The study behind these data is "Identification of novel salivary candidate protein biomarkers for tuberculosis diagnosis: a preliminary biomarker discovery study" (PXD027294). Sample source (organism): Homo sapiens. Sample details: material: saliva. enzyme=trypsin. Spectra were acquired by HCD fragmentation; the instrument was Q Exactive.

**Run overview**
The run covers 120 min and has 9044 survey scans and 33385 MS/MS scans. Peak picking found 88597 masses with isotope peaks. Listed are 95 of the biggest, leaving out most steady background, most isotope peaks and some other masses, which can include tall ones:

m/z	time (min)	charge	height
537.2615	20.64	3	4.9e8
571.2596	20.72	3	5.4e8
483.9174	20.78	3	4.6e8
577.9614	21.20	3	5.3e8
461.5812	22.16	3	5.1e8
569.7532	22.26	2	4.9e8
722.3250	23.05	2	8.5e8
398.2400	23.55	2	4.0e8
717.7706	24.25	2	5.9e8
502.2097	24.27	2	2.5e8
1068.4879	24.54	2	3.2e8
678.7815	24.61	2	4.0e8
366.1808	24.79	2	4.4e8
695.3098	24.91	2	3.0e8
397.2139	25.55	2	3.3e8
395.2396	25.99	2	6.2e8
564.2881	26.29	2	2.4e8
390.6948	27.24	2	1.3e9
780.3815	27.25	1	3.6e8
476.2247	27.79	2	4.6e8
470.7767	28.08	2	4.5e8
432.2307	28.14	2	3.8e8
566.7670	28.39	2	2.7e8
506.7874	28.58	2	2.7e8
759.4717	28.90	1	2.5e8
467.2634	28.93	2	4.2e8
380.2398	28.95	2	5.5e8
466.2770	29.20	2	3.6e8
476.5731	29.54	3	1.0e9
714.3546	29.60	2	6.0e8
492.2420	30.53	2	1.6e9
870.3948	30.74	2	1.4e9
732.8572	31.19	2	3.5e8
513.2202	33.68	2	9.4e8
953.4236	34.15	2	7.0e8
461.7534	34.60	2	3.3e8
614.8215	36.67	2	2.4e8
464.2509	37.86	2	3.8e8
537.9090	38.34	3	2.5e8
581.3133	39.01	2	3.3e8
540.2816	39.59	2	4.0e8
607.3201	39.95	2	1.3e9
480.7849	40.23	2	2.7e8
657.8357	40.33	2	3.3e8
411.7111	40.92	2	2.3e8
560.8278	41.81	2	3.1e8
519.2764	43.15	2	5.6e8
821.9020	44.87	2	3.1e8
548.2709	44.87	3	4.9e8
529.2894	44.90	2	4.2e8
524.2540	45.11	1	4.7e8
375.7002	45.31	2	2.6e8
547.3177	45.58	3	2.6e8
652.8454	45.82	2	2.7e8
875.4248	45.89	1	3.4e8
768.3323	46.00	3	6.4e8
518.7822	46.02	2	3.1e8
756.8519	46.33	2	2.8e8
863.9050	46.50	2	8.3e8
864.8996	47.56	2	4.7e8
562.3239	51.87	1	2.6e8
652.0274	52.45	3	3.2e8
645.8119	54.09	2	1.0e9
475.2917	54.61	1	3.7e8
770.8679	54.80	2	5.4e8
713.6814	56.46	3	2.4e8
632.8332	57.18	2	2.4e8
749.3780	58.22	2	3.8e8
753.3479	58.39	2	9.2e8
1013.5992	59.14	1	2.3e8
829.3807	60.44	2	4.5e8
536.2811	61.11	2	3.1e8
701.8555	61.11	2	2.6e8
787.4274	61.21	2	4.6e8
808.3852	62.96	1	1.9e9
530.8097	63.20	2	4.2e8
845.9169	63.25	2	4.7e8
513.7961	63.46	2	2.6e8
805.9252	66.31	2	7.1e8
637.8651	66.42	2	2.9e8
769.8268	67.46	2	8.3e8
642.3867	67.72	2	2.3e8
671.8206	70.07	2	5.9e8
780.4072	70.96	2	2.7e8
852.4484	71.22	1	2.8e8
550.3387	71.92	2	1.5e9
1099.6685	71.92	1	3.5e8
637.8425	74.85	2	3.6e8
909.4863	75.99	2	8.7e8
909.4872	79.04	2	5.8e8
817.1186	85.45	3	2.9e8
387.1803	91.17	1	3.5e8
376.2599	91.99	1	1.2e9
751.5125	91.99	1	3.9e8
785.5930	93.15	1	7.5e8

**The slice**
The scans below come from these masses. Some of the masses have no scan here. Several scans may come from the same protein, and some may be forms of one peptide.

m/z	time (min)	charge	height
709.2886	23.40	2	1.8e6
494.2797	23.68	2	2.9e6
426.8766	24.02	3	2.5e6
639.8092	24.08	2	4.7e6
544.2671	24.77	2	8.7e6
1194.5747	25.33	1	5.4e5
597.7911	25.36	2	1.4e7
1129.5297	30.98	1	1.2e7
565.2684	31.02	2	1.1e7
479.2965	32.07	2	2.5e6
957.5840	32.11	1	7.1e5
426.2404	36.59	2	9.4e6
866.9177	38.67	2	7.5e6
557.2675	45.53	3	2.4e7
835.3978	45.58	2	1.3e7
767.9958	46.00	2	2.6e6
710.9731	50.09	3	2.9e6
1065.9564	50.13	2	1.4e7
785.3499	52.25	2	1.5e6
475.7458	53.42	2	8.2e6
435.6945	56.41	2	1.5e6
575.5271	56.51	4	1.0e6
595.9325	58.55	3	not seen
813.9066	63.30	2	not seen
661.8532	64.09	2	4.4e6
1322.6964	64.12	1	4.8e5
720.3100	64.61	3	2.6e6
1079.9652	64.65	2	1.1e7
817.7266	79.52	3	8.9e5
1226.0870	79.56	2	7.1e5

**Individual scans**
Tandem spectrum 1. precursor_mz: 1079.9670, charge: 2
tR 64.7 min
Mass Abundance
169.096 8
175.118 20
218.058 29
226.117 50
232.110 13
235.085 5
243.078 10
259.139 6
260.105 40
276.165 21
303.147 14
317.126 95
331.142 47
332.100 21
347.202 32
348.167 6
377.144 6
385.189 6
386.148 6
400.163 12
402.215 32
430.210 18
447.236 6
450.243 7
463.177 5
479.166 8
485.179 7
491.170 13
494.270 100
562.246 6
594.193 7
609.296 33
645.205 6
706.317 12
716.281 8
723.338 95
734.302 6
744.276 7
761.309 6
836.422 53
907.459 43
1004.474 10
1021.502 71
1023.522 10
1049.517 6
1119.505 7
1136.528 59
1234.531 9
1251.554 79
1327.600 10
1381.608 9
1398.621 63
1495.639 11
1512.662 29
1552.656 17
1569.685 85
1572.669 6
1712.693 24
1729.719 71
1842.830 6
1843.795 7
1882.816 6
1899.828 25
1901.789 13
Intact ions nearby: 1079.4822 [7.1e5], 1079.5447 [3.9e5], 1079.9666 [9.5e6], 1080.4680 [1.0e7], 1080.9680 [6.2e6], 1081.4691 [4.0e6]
Suggested sequence: VC[Carbamidomethyl]GLC[Carbamidomethyl]GNFDDNAINDFATR
How sure: near certain, 99%
Next best: none in contention
Labelled peaks:
mz,ion
175.118,y1
218.058,C[Carbamidomethyl]G internal
232.110,a2
259.139,y2-NH3
260.105,b2
276.165,y2
317.126,b3
331.142,C[Carbamidomethyl]GL internal
332.100,C[Carbamidomethyl]GN internal
347.202,y3
377.144,NFD internal
402.215,a4
430.210,b4
479.166,C[Carbamidomethyl]GNF internal
491.170,C[Carbamidomethyl]GLC[Carbamidomethyl] internal
494.270,y4
609.296,y5
706.317,y6-NH3
723.338,y6
744.276,b7-NH3
761.309,b7
836.422,y7
907.459,y8
1004.474,y9-NH3
1021.502,y9
1119.505,y10-NH3
1136.528,y10
1234.531,y11-NH3
1251.554,y11
1398.621,y12
1495.639,y13-NH3
1512.662,y13
1552.656,y14-NH3
1569.685,y14
1712.693,y15-NH3
1729.719,y15
1899.828,y17

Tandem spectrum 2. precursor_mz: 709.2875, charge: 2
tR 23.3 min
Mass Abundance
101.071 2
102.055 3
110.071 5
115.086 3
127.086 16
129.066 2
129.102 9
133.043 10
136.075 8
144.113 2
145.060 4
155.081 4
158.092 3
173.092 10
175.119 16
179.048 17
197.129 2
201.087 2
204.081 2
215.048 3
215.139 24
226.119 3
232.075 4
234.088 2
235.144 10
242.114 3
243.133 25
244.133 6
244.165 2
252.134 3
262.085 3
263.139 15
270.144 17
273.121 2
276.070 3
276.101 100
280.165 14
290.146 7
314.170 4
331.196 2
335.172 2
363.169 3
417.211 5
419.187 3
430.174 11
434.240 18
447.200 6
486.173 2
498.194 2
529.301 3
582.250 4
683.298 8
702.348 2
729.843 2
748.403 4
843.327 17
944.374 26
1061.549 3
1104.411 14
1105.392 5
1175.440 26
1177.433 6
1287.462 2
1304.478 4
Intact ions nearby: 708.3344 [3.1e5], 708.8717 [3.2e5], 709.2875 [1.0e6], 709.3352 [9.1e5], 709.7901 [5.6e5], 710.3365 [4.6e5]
Suggested sequence: LEAC[Carbamidomethyl]TC[Carbamidomethyl]TYEDR
How sure: near certain, 99%
Next best: none in contention
Labelled peaks:
mz,ion
102.055,imm. E
133.043,imm. C(cam)
136.075,imm. Y
158.092,y1-NH3
175.119,y1
215.139,a2
243.133,b2
273.121,y2-NH3
290.146,y2
314.170,b3
419.187,y3
582.250,y4
683.298,y5
843.327,y6
944.374,y7
1104.411,y8
1175.440,y9
1287.462,y10-NH3
1304.478,y10

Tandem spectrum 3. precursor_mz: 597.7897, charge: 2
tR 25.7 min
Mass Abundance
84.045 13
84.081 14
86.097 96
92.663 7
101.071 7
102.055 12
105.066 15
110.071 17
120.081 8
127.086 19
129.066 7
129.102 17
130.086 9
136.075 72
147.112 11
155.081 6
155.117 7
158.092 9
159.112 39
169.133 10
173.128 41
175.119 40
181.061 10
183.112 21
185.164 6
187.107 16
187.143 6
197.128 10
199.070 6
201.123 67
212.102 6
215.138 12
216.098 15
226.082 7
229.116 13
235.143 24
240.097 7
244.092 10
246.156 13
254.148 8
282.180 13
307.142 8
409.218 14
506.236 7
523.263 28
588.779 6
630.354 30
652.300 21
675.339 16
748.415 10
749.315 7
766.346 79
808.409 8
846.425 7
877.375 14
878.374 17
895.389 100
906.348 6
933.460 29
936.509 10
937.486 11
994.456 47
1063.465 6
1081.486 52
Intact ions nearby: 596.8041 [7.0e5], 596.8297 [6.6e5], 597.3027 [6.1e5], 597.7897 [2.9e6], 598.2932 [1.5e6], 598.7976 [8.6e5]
Suggested sequence: LSVENENYAR
How sure: near certain, 99%
Next best: none in contention
Labelled peaks:
mz,ion
84.045,imm. E-H2O
86.097,imm. L/I
102.055,imm. E
136.075,imm. Y
158.092,y1-NH3
159.112,SV-CO internal
173.128,a2
175.119,y1
183.112,b2-H2O
187.107,SV internal
201.123,b2
216.098,EN-CO internal
226.082,EN-H2O internal
229.116,VE internal
244.092,EN internal
246.156,y2
282.180,b3-H2O
409.218,y3
506.236,y4-NH3
523.263,y4
588.779,prec-H2O++
652.300,y5
749.315,y6-NH3
766.346,y6
877.375,y7-H2O
895.389,y7
994.456,y8
1081.486,y9

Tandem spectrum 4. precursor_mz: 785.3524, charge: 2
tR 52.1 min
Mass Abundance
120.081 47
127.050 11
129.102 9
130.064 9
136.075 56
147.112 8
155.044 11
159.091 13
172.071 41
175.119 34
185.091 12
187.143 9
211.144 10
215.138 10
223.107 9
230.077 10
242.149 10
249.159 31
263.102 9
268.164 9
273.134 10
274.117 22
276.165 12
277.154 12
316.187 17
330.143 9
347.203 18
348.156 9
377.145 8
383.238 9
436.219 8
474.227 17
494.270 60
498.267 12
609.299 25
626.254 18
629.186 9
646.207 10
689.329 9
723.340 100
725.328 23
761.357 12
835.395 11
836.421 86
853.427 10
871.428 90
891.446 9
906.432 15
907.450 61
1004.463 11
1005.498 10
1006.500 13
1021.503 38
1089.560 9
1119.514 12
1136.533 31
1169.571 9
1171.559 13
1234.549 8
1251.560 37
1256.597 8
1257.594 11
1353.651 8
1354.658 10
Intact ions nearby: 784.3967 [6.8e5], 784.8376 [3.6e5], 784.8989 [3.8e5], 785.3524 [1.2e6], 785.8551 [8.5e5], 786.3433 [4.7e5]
Against scan 1, this peptide measures about 589.23 Da lighter. The peaks in common include that scan's y3, y4, y5, y6, y7, y9, y10 and y11.
Suggested sequence: GNFDDNAINDFATR
How sure: near certain, 99%
Next best: none in contention
Labelled peaks:
mz,ion
120.081,imm. F
155.044,b2-NH3
172.071,b2
175.119,y1
230.077,DN internal
263.102,FD internal
276.165,y2
347.203,y3
377.145,NFD internal
494.270,y4
609.299,y5
646.207,b6-NH3
723.340,y6
836.421,y7
1021.503,y9
1119.514,y10-NH3
1136.533,y10
1251.560,y11

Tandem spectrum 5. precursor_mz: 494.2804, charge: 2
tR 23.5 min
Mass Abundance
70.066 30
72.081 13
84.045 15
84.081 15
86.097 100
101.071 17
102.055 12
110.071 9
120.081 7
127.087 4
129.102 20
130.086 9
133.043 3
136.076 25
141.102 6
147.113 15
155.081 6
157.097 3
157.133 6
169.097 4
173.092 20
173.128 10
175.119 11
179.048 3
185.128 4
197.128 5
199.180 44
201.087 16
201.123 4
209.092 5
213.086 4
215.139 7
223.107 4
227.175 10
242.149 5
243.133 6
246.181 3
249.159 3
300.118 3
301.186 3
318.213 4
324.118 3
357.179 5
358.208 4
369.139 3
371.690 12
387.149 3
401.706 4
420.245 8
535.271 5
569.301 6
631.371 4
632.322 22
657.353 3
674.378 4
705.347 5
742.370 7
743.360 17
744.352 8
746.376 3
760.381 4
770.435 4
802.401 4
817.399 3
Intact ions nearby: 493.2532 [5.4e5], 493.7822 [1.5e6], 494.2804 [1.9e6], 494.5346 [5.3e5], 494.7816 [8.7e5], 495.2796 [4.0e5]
Suggested sequence: no reliable match

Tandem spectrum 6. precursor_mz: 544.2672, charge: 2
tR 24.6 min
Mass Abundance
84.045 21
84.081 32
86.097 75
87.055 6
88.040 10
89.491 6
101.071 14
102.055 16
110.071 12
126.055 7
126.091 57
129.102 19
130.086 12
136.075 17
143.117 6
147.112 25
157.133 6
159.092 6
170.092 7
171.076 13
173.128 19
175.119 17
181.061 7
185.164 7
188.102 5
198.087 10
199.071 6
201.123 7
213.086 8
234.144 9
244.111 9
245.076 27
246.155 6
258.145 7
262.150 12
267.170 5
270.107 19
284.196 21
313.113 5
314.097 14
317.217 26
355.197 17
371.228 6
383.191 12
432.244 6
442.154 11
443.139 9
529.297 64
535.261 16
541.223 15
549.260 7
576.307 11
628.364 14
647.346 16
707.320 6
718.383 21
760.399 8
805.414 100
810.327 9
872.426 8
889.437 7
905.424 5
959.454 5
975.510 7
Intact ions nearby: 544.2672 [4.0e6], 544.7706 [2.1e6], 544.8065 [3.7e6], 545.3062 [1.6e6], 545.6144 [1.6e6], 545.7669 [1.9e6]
Suggested sequence: QSDEVPDGIK
How sure: near certain, 99%
Next best: none in contention
Labelled peaks:
mz,ion
84.045,imm. E-H2O
84.081,imm. K-NH3
86.097,imm. L/I
88.040,imm. D
101.071,a1
102.055,imm. E
129.102,y1-H2O
130.086,y1-NH3
147.112,y1
188.102,a2
198.087,b2-H2O
199.071,b2-NH3
270.107,PDG internal
313.113,b3-H2O
314.097,b3-NH3
317.217,y3
383.191,PDGI internal
432.244,y4
442.154,b4-H2O
443.139,b4-NH3
529.297,y5
535.261,prec-H2O++
541.223,b5-H2O
628.364,y6
810.327,b8-H2O
872.426,y8

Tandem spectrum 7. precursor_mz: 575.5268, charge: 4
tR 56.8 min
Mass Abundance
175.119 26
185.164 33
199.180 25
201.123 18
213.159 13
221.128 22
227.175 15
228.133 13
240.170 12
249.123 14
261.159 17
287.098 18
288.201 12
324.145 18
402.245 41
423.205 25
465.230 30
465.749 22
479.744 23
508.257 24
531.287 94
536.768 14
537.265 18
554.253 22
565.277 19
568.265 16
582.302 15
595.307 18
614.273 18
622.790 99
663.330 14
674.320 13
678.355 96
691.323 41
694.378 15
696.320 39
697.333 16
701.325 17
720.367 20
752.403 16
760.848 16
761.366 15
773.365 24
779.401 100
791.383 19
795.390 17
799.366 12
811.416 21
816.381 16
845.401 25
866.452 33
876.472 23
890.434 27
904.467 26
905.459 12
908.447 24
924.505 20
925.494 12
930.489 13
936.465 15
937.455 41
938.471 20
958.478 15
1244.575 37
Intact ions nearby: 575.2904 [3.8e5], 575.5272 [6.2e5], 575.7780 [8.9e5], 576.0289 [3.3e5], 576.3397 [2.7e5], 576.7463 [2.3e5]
Suggested sequence: NGHRPEPGLGGGDFETFENLR
How sure: near certain, 99%
Next best: none in contention
Labelled peaks:
mz,ion
175.119,y1
221.128,TF-CO internal
228.133,NL internal
249.123,TF internal
287.098,GGGD internal
288.201,y2
402.245,y3
423.205,b8++
465.230,b4
479.744,b9++
508.257,b10++
531.287,y4
536.768,b11++
537.265,b11++ 13C
565.277,b12++
614.273,b13-NH3++
622.790,b13++
663.330,a6
678.355,y5
691.323,b6
696.320,b14++
760.848,b15++
779.401,y6
845.401,b8
890.434,y7-H2O
908.447,y7
930.489,a9
958.478,b9
1244.575,b13

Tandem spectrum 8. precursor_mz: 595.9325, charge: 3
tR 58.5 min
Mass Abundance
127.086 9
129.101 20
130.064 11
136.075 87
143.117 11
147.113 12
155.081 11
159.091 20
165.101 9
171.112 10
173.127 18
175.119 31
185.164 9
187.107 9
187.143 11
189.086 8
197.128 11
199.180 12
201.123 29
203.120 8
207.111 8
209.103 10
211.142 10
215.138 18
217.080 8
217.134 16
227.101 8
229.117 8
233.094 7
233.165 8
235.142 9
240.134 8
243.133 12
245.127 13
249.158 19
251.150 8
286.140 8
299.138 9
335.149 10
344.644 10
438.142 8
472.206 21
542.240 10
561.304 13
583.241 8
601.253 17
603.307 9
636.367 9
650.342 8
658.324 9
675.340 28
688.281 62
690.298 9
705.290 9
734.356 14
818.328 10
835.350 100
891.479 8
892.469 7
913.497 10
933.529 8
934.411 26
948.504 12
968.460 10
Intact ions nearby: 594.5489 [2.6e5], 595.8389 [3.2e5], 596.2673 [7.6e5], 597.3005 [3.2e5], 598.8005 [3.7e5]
Suggested sequence: FPGLC[Carbamidomethyl]NYVFSEHC[Carbamidomethyl]R
How sure: near certain, 99%
Next best: none in contention
Labelled peaks:
mz,ion
127.086,PG-CO internal
136.075,imm. Y
143.117,GL-CO internal
155.081,PG internal
171.112,GL internal
175.119,y1
189.086,SE-CO internal
217.080,SE internal
217.134,a2
245.127,b2
335.149,y2
344.644,y5++
438.142,C[Carbamidomethyl]NY internal
472.206,y3
542.240,PGLC[Carbamidomethyl]N internal
583.241,y4-H2O
601.253,y4
688.281,y5
818.328,y6-NH3
835.350,y6
934.411,y7

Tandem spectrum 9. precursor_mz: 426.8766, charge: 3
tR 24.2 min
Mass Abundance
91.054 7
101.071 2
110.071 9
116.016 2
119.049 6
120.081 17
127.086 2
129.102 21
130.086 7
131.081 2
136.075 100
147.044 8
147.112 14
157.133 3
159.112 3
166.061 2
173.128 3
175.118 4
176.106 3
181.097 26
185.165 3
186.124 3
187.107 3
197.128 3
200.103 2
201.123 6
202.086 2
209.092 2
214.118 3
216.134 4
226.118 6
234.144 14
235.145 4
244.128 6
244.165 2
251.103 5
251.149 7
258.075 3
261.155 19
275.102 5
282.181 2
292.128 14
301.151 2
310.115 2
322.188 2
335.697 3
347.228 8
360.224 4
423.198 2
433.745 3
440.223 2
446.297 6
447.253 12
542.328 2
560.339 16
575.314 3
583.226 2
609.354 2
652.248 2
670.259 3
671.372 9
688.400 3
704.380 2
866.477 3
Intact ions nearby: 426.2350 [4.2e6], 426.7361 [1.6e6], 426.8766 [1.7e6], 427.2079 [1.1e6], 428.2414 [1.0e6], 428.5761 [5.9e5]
Suggested sequence: LHGDC[Carbamidomethyl]SYVLSK
How sure: near certain, 99%
Next best: none in contention
Labelled peaks:
mz,ion
110.071,imm. H
129.102,y1-H2O
130.086,y1-NH3
136.075,imm. Y
147.112,y1
216.134,y2-H2O
234.144,y2
235.145,y2 13C
251.149,b2
310.115,HGD internal
347.228,y3
423.198,b4
446.297,y4
583.226,b5
609.354,y5
652.248,b6-H2O
670.259,b6

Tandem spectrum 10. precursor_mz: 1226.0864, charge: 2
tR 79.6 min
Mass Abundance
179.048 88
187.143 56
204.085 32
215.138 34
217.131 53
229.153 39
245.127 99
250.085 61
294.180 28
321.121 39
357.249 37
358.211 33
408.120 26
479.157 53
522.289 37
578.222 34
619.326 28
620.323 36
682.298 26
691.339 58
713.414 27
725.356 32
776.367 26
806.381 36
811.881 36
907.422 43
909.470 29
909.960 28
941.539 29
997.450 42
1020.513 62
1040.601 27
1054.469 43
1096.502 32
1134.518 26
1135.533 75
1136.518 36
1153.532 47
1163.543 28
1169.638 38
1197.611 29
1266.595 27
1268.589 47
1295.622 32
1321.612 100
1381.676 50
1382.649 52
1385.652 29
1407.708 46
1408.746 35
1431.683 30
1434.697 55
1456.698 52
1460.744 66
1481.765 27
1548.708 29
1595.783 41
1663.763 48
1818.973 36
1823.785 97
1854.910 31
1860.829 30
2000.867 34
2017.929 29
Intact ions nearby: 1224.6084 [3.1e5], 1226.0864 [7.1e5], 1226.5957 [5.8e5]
Suggested sequence: TLLGPAFAEC[Carbamidomethyl]HALVDSTAYLAAC[Carbamidomethyl]
How sure: very likely, 90%
Next best: none in contention
Labelled peaks:
mz,ion
179.048,y1
187.143,a2
215.138,b2
250.085,y2
321.121,y3
691.339,b13++
1268.589,b12
1381.676,b13
1595.783,b15
1854.910,b18
2017.929,b19

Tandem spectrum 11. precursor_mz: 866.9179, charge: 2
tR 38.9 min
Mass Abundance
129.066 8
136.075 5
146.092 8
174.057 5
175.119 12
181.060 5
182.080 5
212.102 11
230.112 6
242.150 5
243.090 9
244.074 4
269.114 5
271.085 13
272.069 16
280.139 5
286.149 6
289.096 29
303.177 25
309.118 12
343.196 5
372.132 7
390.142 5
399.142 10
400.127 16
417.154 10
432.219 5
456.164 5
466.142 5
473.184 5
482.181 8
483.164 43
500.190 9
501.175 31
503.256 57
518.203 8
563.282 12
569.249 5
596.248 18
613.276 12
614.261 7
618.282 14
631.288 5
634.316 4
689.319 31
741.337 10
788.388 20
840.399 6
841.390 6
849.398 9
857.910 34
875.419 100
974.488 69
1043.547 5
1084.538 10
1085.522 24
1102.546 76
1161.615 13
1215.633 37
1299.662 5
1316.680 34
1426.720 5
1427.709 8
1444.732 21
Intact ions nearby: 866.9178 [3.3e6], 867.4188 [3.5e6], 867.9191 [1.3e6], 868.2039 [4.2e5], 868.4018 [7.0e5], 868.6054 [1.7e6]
Suggested sequence: QC[Carbamidomethyl]QTLQVSVADAEQR
How sure: near certain, 99%
Next best: none in contention
Labelled peaks:
mz,ion
175.119,y1
212.102,QT-H2O internal
230.112,QT internal
242.150,LQ internal
271.085,b2-H2O
272.069,b2-NH3
286.149,y2-NH3
289.096,b2
303.177,y2
343.196,QTL internal
372.132,C[Carbamidomethyl]QT-H2O internal
390.142,C[Carbamidomethyl]QT internal
399.142,b3-H2O
400.127,b3-NH3
417.154,b3
432.219,y3
500.190,b4-H2O
501.175,b4-NH3
503.256,y4
518.203,b4
613.276,b5-H2O
614.261,b5-NH3
618.282,y5
631.288,b5
689.319,y6
741.337,b6-H2O
788.388,y7
840.399,b7-H2O
841.390,b7-NH3
857.910,prec-H2O++
875.419,y8
974.488,y9
1084.538,y10-H2O
1085.522,y10-NH3
1102.546,y10
1215.633,y11
1299.662,y12-NH3
1316.680,y12
1426.720,y13-H2O
1427.709,y13-NH3
1444.732,y13

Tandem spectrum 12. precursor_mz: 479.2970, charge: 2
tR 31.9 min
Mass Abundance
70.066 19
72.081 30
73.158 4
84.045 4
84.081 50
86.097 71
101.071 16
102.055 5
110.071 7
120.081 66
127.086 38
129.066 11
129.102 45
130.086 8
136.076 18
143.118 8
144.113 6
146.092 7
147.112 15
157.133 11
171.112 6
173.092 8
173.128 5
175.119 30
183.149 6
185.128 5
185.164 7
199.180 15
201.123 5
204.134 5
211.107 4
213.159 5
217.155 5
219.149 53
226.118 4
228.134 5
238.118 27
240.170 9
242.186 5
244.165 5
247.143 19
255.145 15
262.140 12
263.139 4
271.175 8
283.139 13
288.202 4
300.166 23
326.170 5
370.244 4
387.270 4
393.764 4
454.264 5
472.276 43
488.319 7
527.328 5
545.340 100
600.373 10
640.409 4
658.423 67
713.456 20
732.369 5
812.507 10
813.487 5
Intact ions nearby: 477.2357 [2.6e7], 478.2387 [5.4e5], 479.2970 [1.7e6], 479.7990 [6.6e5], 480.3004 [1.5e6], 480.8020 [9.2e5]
Suggested sequence: GAK[Carbamyl]IKELR
How sure: very likely, 85%
Next best: none in contention
Labelled peaks:
mz,ion
84.045,imm. E-H2O
84.081,imm. K-NH3
86.097,imm. L/I
101.071,a2
102.055,imm. E
129.066,b2
175.119,y1
271.175,b5++
283.139,b3-NH3
288.202,y2
300.166,b3
527.328,y4-H2O
545.340,y4
640.409,y5-H2O
658.423,y5

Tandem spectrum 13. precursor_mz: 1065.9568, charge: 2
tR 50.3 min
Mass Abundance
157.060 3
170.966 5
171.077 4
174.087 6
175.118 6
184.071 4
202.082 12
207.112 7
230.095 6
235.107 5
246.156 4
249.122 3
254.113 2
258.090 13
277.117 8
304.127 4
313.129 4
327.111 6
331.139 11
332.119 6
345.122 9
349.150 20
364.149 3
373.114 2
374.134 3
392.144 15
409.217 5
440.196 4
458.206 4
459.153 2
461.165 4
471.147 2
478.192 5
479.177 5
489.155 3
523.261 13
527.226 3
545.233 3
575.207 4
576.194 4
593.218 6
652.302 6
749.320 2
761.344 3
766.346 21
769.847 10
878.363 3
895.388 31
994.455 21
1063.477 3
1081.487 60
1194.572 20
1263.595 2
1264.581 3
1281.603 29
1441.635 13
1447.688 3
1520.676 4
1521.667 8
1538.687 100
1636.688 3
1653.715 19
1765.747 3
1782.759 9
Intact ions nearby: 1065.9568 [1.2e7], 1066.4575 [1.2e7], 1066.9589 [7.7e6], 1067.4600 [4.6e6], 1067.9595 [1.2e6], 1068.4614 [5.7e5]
Against scan 3, this peptide measures about 936.33 Da heavier. Shared peaks include scan 3's y2, y3, y4, y5, y6, y7, y8 and y9.
Suggested sequence: NSFEDPC[Carbamidomethyl]SLSVENENYAR
How sure: near certain, 99%
Next best: none in contention
Labelled peaks:
mz,ion
174.087,a2
175.118,y1
184.071,b2-H2O
202.082,b2
207.112,SF-CO internal
230.095,PC[Carbamidomethyl]-CO internal
235.107,SF internal
246.156,y2
249.122,FE-CO internal
258.090,PC[Carbamidomethyl] internal
277.117,FE internal
327.111,PC[Carbamidomethyl]S-H2O internal
331.139,b3-H2O
332.119,b3-NH3
345.122,PC[Carbamidomethyl]S internal
349.150,b3
364.149,SFE internal
373.114,DPC[Carbamidomethyl] internal
374.134,FED-H2O internal
392.144,FED internal
409.217,y3
458.206,PC[Carbamidomethyl]SL internal
461.165,b4-NH3
478.192,b4
479.177,SFED internal
523.261,y4
545.233,PC[Carbamidomethyl]SLS internal
575.207,b5-H2O
576.194,b5-NH3
593.218,b5
652.302,y5
749.320,y6-NH3
766.346,y6
769.847,y13++
878.363,y7-NH3
895.388,y7
994.455,y8
1063.477,y9-H2O
1081.487,y9
1194.572,y10
1263.595,y11-H2O
1264.581,y11-NH3
1281.603,y11
1441.635,y12
1520.676,y13-H2O
1521.667,y13-NH3
1538.687,y13
1636.688,y14-NH3
1653.715,y14
1782.759,y15

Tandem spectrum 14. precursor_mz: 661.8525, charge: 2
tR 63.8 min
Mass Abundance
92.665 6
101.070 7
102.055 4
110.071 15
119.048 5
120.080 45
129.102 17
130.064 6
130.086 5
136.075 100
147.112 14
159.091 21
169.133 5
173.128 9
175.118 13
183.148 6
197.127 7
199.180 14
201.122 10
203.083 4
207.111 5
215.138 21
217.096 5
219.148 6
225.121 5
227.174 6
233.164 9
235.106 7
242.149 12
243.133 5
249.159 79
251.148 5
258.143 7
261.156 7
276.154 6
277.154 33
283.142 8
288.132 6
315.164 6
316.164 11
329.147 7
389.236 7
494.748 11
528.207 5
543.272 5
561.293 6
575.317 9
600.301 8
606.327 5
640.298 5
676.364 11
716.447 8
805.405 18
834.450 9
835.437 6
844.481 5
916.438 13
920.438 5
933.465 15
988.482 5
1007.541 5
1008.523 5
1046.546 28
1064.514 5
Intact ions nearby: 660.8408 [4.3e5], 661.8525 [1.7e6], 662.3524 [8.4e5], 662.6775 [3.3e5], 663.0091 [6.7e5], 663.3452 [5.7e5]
Suggested sequence: YLLQETWLEK
How sure: near certain, 99%
Next best: none in contention
Labelled peaks:
mz,ion
101.070,imm. Q
102.055,imm. E
129.102,y1-H2O
130.086,y1-NH3
136.075,imm. Y
147.112,y1
159.091,imm. W
199.180,LL-CO internal
215.138,LE-CO internal
225.121,LE-H2O internal
227.174,LL internal
242.149,LQ internal
243.133,LE internal
249.159,a2
258.143,y2-H2O
276.154,y2
277.154,b2
288.132,TW internal
389.236,y3
575.317,y4
676.364,y5
805.405,y6
933.465,y7
1046.546,y8

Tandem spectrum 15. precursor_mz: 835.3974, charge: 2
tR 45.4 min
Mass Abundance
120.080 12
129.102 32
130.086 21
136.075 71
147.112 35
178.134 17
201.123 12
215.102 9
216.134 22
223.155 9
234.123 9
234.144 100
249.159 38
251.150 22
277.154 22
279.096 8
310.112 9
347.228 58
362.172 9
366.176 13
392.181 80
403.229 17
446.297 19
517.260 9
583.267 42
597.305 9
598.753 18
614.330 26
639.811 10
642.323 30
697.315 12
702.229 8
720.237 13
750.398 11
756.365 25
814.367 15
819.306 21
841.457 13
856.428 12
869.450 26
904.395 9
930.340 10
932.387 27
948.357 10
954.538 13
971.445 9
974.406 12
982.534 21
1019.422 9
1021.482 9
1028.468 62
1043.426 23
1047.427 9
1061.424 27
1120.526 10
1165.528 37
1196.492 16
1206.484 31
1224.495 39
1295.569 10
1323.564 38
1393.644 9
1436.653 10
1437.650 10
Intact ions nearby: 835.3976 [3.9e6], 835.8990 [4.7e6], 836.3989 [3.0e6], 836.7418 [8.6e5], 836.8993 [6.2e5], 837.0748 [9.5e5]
Compared with scan 9, this peptide measures about 391.17 Da heavier. Shared peaks include scan 9's y1, y2, y3 and y4. Shifted by that mass: that scan's b2 to 642.323 (b5 here), b4 to 814.367 (b7 here), b5 to 974.406 (b8 here), b6 to 1061.424 (b9 here).
Suggested sequence: LYDLHGDC[Carbamidomethyl]SYVLSK
How sure: near certain, 99%
Next best: none in contention
Labelled peaks:
mz,ion
129.102,y1-H2O
130.086,y1-NH3
136.075,imm. Y
147.112,y1
201.123,LS internal
216.134,y2-H2O
223.155,LH-CO internal
234.144,y2
249.159,a2
251.150,LH internal
277.154,b2
279.096,YD internal
310.112,HGD internal
347.228,y3
366.176,DLH internal
392.181,b3
446.297,y4
583.267,y10++
614.330,a5
639.811,y11++
642.323,b5
814.367,b7
856.428,y7
971.445,y8
974.406,b8
1028.468,y9
1043.426,b9-H2O
1061.424,b9
1165.528,y10
1206.484,b10-H2O
1224.495,b10
1295.569,a11
1323.564,b11
1393.644,y12
1436.653,b12
1437.650,b12 13C

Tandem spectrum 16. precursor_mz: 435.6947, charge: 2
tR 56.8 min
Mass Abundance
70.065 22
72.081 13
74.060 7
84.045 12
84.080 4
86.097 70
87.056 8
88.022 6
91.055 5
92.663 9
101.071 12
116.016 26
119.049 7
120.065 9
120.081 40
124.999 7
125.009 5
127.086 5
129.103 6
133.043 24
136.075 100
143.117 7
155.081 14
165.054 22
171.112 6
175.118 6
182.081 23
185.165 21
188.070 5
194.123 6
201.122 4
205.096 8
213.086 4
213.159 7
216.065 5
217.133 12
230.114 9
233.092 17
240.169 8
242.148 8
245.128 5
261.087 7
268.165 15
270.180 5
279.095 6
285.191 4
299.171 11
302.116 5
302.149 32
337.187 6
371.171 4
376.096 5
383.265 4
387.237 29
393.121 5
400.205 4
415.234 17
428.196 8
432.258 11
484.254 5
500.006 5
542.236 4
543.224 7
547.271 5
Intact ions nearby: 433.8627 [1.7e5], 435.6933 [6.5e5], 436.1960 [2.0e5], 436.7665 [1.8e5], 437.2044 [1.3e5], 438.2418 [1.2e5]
Suggested sequence: unidentified

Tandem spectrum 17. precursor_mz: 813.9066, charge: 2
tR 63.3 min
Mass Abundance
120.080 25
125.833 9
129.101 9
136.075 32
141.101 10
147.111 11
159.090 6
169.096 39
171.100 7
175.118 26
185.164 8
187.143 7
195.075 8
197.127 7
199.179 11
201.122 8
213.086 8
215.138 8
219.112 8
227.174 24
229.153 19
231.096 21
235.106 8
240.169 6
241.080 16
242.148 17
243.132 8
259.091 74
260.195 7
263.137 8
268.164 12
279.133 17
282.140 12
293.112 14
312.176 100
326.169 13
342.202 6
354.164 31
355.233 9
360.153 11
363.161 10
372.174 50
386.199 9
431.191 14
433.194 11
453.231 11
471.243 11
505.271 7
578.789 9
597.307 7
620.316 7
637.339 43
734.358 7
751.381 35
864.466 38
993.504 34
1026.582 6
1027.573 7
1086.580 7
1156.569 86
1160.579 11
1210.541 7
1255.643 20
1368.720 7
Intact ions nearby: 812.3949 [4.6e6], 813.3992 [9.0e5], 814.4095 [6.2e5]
Suggested sequence: EELVYELNPLDHR
How sure: near certain, 99%
Next best: none in contention
Labelled peaks:
mz,ion
136.075,imm. Y
175.118,y1
215.138,EL-CO internal
231.096,a2
241.080,b2-H2O
243.132,EL internal
259.091,b2
263.137,VY internal
293.112,YE internal
312.176,y2
326.169,PLD internal
342.202,ELV internal
354.164,b3-H2O
372.174,b3
453.231,b4-H2O
471.243,b4
578.789,y9++
620.316,y5-NH3
637.339,y5
734.358,y6-NH3
751.381,y6
864.466,y7
993.504,y8
1156.569,y9
1255.643,y10
1368.720,y11

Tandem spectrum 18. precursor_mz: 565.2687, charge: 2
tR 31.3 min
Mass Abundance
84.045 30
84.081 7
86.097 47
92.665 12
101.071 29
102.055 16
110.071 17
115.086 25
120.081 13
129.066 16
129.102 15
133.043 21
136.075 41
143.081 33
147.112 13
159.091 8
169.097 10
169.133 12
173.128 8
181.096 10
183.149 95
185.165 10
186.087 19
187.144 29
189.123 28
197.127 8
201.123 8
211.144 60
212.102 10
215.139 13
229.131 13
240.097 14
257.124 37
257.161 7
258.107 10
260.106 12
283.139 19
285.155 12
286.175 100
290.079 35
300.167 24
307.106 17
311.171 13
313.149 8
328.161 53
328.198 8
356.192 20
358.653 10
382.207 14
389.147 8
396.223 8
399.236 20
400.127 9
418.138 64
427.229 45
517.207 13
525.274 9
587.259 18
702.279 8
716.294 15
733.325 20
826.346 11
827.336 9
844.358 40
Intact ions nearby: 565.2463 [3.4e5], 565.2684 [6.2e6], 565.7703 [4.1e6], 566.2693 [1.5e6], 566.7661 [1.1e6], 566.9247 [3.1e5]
Suggested sequence: AAGGAVC[Carbamidomethyl]EQPLG
How sure: near certain, 99%
Next best: none in contention
Labelled peaks:
mz,ion
84.045,imm. E-H2O
86.097,imm. L/I
101.071,imm. Q
102.055,imm. E
115.086,a2
133.043,imm. C(cam)
143.081,b2
186.087,AGG internal
189.123,y2
229.131,a4
257.124,b4
285.155,GGAV internal
286.175,y3
300.167,a5
328.161,b5
389.147,VC[Carbamidomethyl]E internal
396.223,y4-H2O
399.236,a6
400.127,C[Carbamidomethyl]EQ-H2O internal
418.138,C[Carbamidomethyl]EQ internal
427.229,b6
517.207,VC[Carbamidomethyl]EQ internal
587.259,b7
826.346,b9-H2O
827.336,b9-NH3
844.358,b9

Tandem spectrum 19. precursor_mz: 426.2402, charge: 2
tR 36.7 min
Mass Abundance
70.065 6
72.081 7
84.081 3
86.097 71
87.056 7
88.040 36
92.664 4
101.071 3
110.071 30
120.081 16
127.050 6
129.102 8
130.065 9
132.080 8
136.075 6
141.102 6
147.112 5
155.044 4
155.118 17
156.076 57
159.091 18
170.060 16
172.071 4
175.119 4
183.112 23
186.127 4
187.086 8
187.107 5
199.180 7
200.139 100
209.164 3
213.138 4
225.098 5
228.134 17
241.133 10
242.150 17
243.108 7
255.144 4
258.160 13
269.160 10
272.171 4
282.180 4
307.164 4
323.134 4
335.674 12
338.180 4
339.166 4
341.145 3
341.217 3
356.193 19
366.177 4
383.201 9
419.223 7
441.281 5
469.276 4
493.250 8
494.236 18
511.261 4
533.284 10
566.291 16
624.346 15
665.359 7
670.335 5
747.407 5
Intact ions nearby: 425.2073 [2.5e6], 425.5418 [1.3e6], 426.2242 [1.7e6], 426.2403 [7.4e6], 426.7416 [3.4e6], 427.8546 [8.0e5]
Suggested sequence: NLLQNIH
How sure: near certain, 99%
Next best: none in contention
Labelled peaks:
mz,ion
86.097,imm. L/I
87.056,a1
101.071,imm. Q
110.071,imm. H
156.076,y1
200.139,a2
228.134,b2
242.150,LQ internal
243.108,QN internal
269.160,y2
341.217,b3
356.193,LQN internal
366.177,y3-NH3
383.201,y3
441.281,a4
469.276,b4
493.250,y4-H2O
494.236,y4-NH3
511.261,y4
566.291,b5-NH3
624.346,y5

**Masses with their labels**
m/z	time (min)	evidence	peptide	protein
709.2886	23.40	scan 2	LEAC[Carbamidomethyl]TC[Carbamidomethyl]TYEDR	MUC5B
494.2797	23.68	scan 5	unassigned	-
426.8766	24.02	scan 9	LHGDC[Carbamidomethyl]SYVLSK	MUC5B
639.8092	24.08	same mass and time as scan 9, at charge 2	LHGDC[Carbamidomethyl]SYVLSK	MUC5B
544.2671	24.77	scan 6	QSDEVPDGIK	ERO1A
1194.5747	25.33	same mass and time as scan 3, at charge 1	LSVENENYAR	MUC5B
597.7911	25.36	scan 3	LSVENENYAR	MUC5B
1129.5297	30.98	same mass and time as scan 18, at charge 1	AAGGAVC[Carbamidomethyl]EQPLG	MUC5B
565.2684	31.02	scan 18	AAGGAVC[Carbamidomethyl]EQPLG	MUC5B
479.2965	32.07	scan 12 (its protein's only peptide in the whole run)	GAK[Carbamyl]IKELR	HNRNPK (rests on one peptide)
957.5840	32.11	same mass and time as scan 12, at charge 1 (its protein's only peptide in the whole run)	GAK[Carbamyl]IKELR	HNRNPK (rests on one peptide)
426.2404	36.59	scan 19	NLLQNIH	ERO1A
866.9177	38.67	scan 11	QC[Carbamidomethyl]QTLQVSVADAEQR	KRT4 (or a close relative), a contaminant
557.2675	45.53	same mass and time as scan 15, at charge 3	LYDLHGDC[Carbamidomethyl]SYVLSK	MUC5B
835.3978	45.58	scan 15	LYDLHGDC[Carbamidomethyl]SYVLSK	MUC5B
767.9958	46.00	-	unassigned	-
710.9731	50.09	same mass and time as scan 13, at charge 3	NSFEDPC[Carbamidomethyl]SLSVENENYAR	MUC5B
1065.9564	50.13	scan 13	NSFEDPC[Carbamidomethyl]SLSVENENYAR	MUC5B
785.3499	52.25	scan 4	GNFDDNAINDFATR	MUC5B
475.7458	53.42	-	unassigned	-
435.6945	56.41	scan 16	unassigned	-
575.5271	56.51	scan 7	NGHRPEPGLGGGDFETFENLR	MUC5B
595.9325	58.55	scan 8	FPGLC[Carbamidomethyl]NYVFSEHC[Carbamidomethyl]R	MUC5B
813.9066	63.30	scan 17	EELVYELNPLDHR	C4B (or a close relative)
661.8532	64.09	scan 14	YLLQETWLEK	ERO1A
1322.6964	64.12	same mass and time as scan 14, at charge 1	YLLQETWLEK	ERO1A
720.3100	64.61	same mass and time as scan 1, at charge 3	VC[Carbamidomethyl]GLC[Carbamidomethyl]GNFDDNAINDFATR	MUC5B
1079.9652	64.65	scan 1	VC[Carbamidomethyl]GLC[Carbamidomethyl]GNFDDNAINDFATR	MUC5B
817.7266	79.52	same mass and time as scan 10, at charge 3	TLLGPAFAEC[Carbamidomethyl]HALVDSTAYLAAC[Carbamidomethyl]	MUC5B
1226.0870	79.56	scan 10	TLLGPAFAEC[Carbamidomethyl]HALVDSTAYLAAC[Carbamidomethyl]	MUC5B

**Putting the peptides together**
- Scans 1, 2, 3, 4, 7, 8, 9, 10, 13, 15 and 18: 11 peptides of Mucin-5B (MUC5B, Q9HC84). These scans cover residues 95-108, 265-287, 440-453, 602-619, 1022-1040, 1256-1266, 1345-1365 and 2346-2357 of its 5762 residues.
- Scans 6, 14 and 19: 3 peptides of ERO1-like protein alpha (ERO1A, Q96HE7). These scans cover residues 105-114, 266-275 and 462-468 of its 468 residues.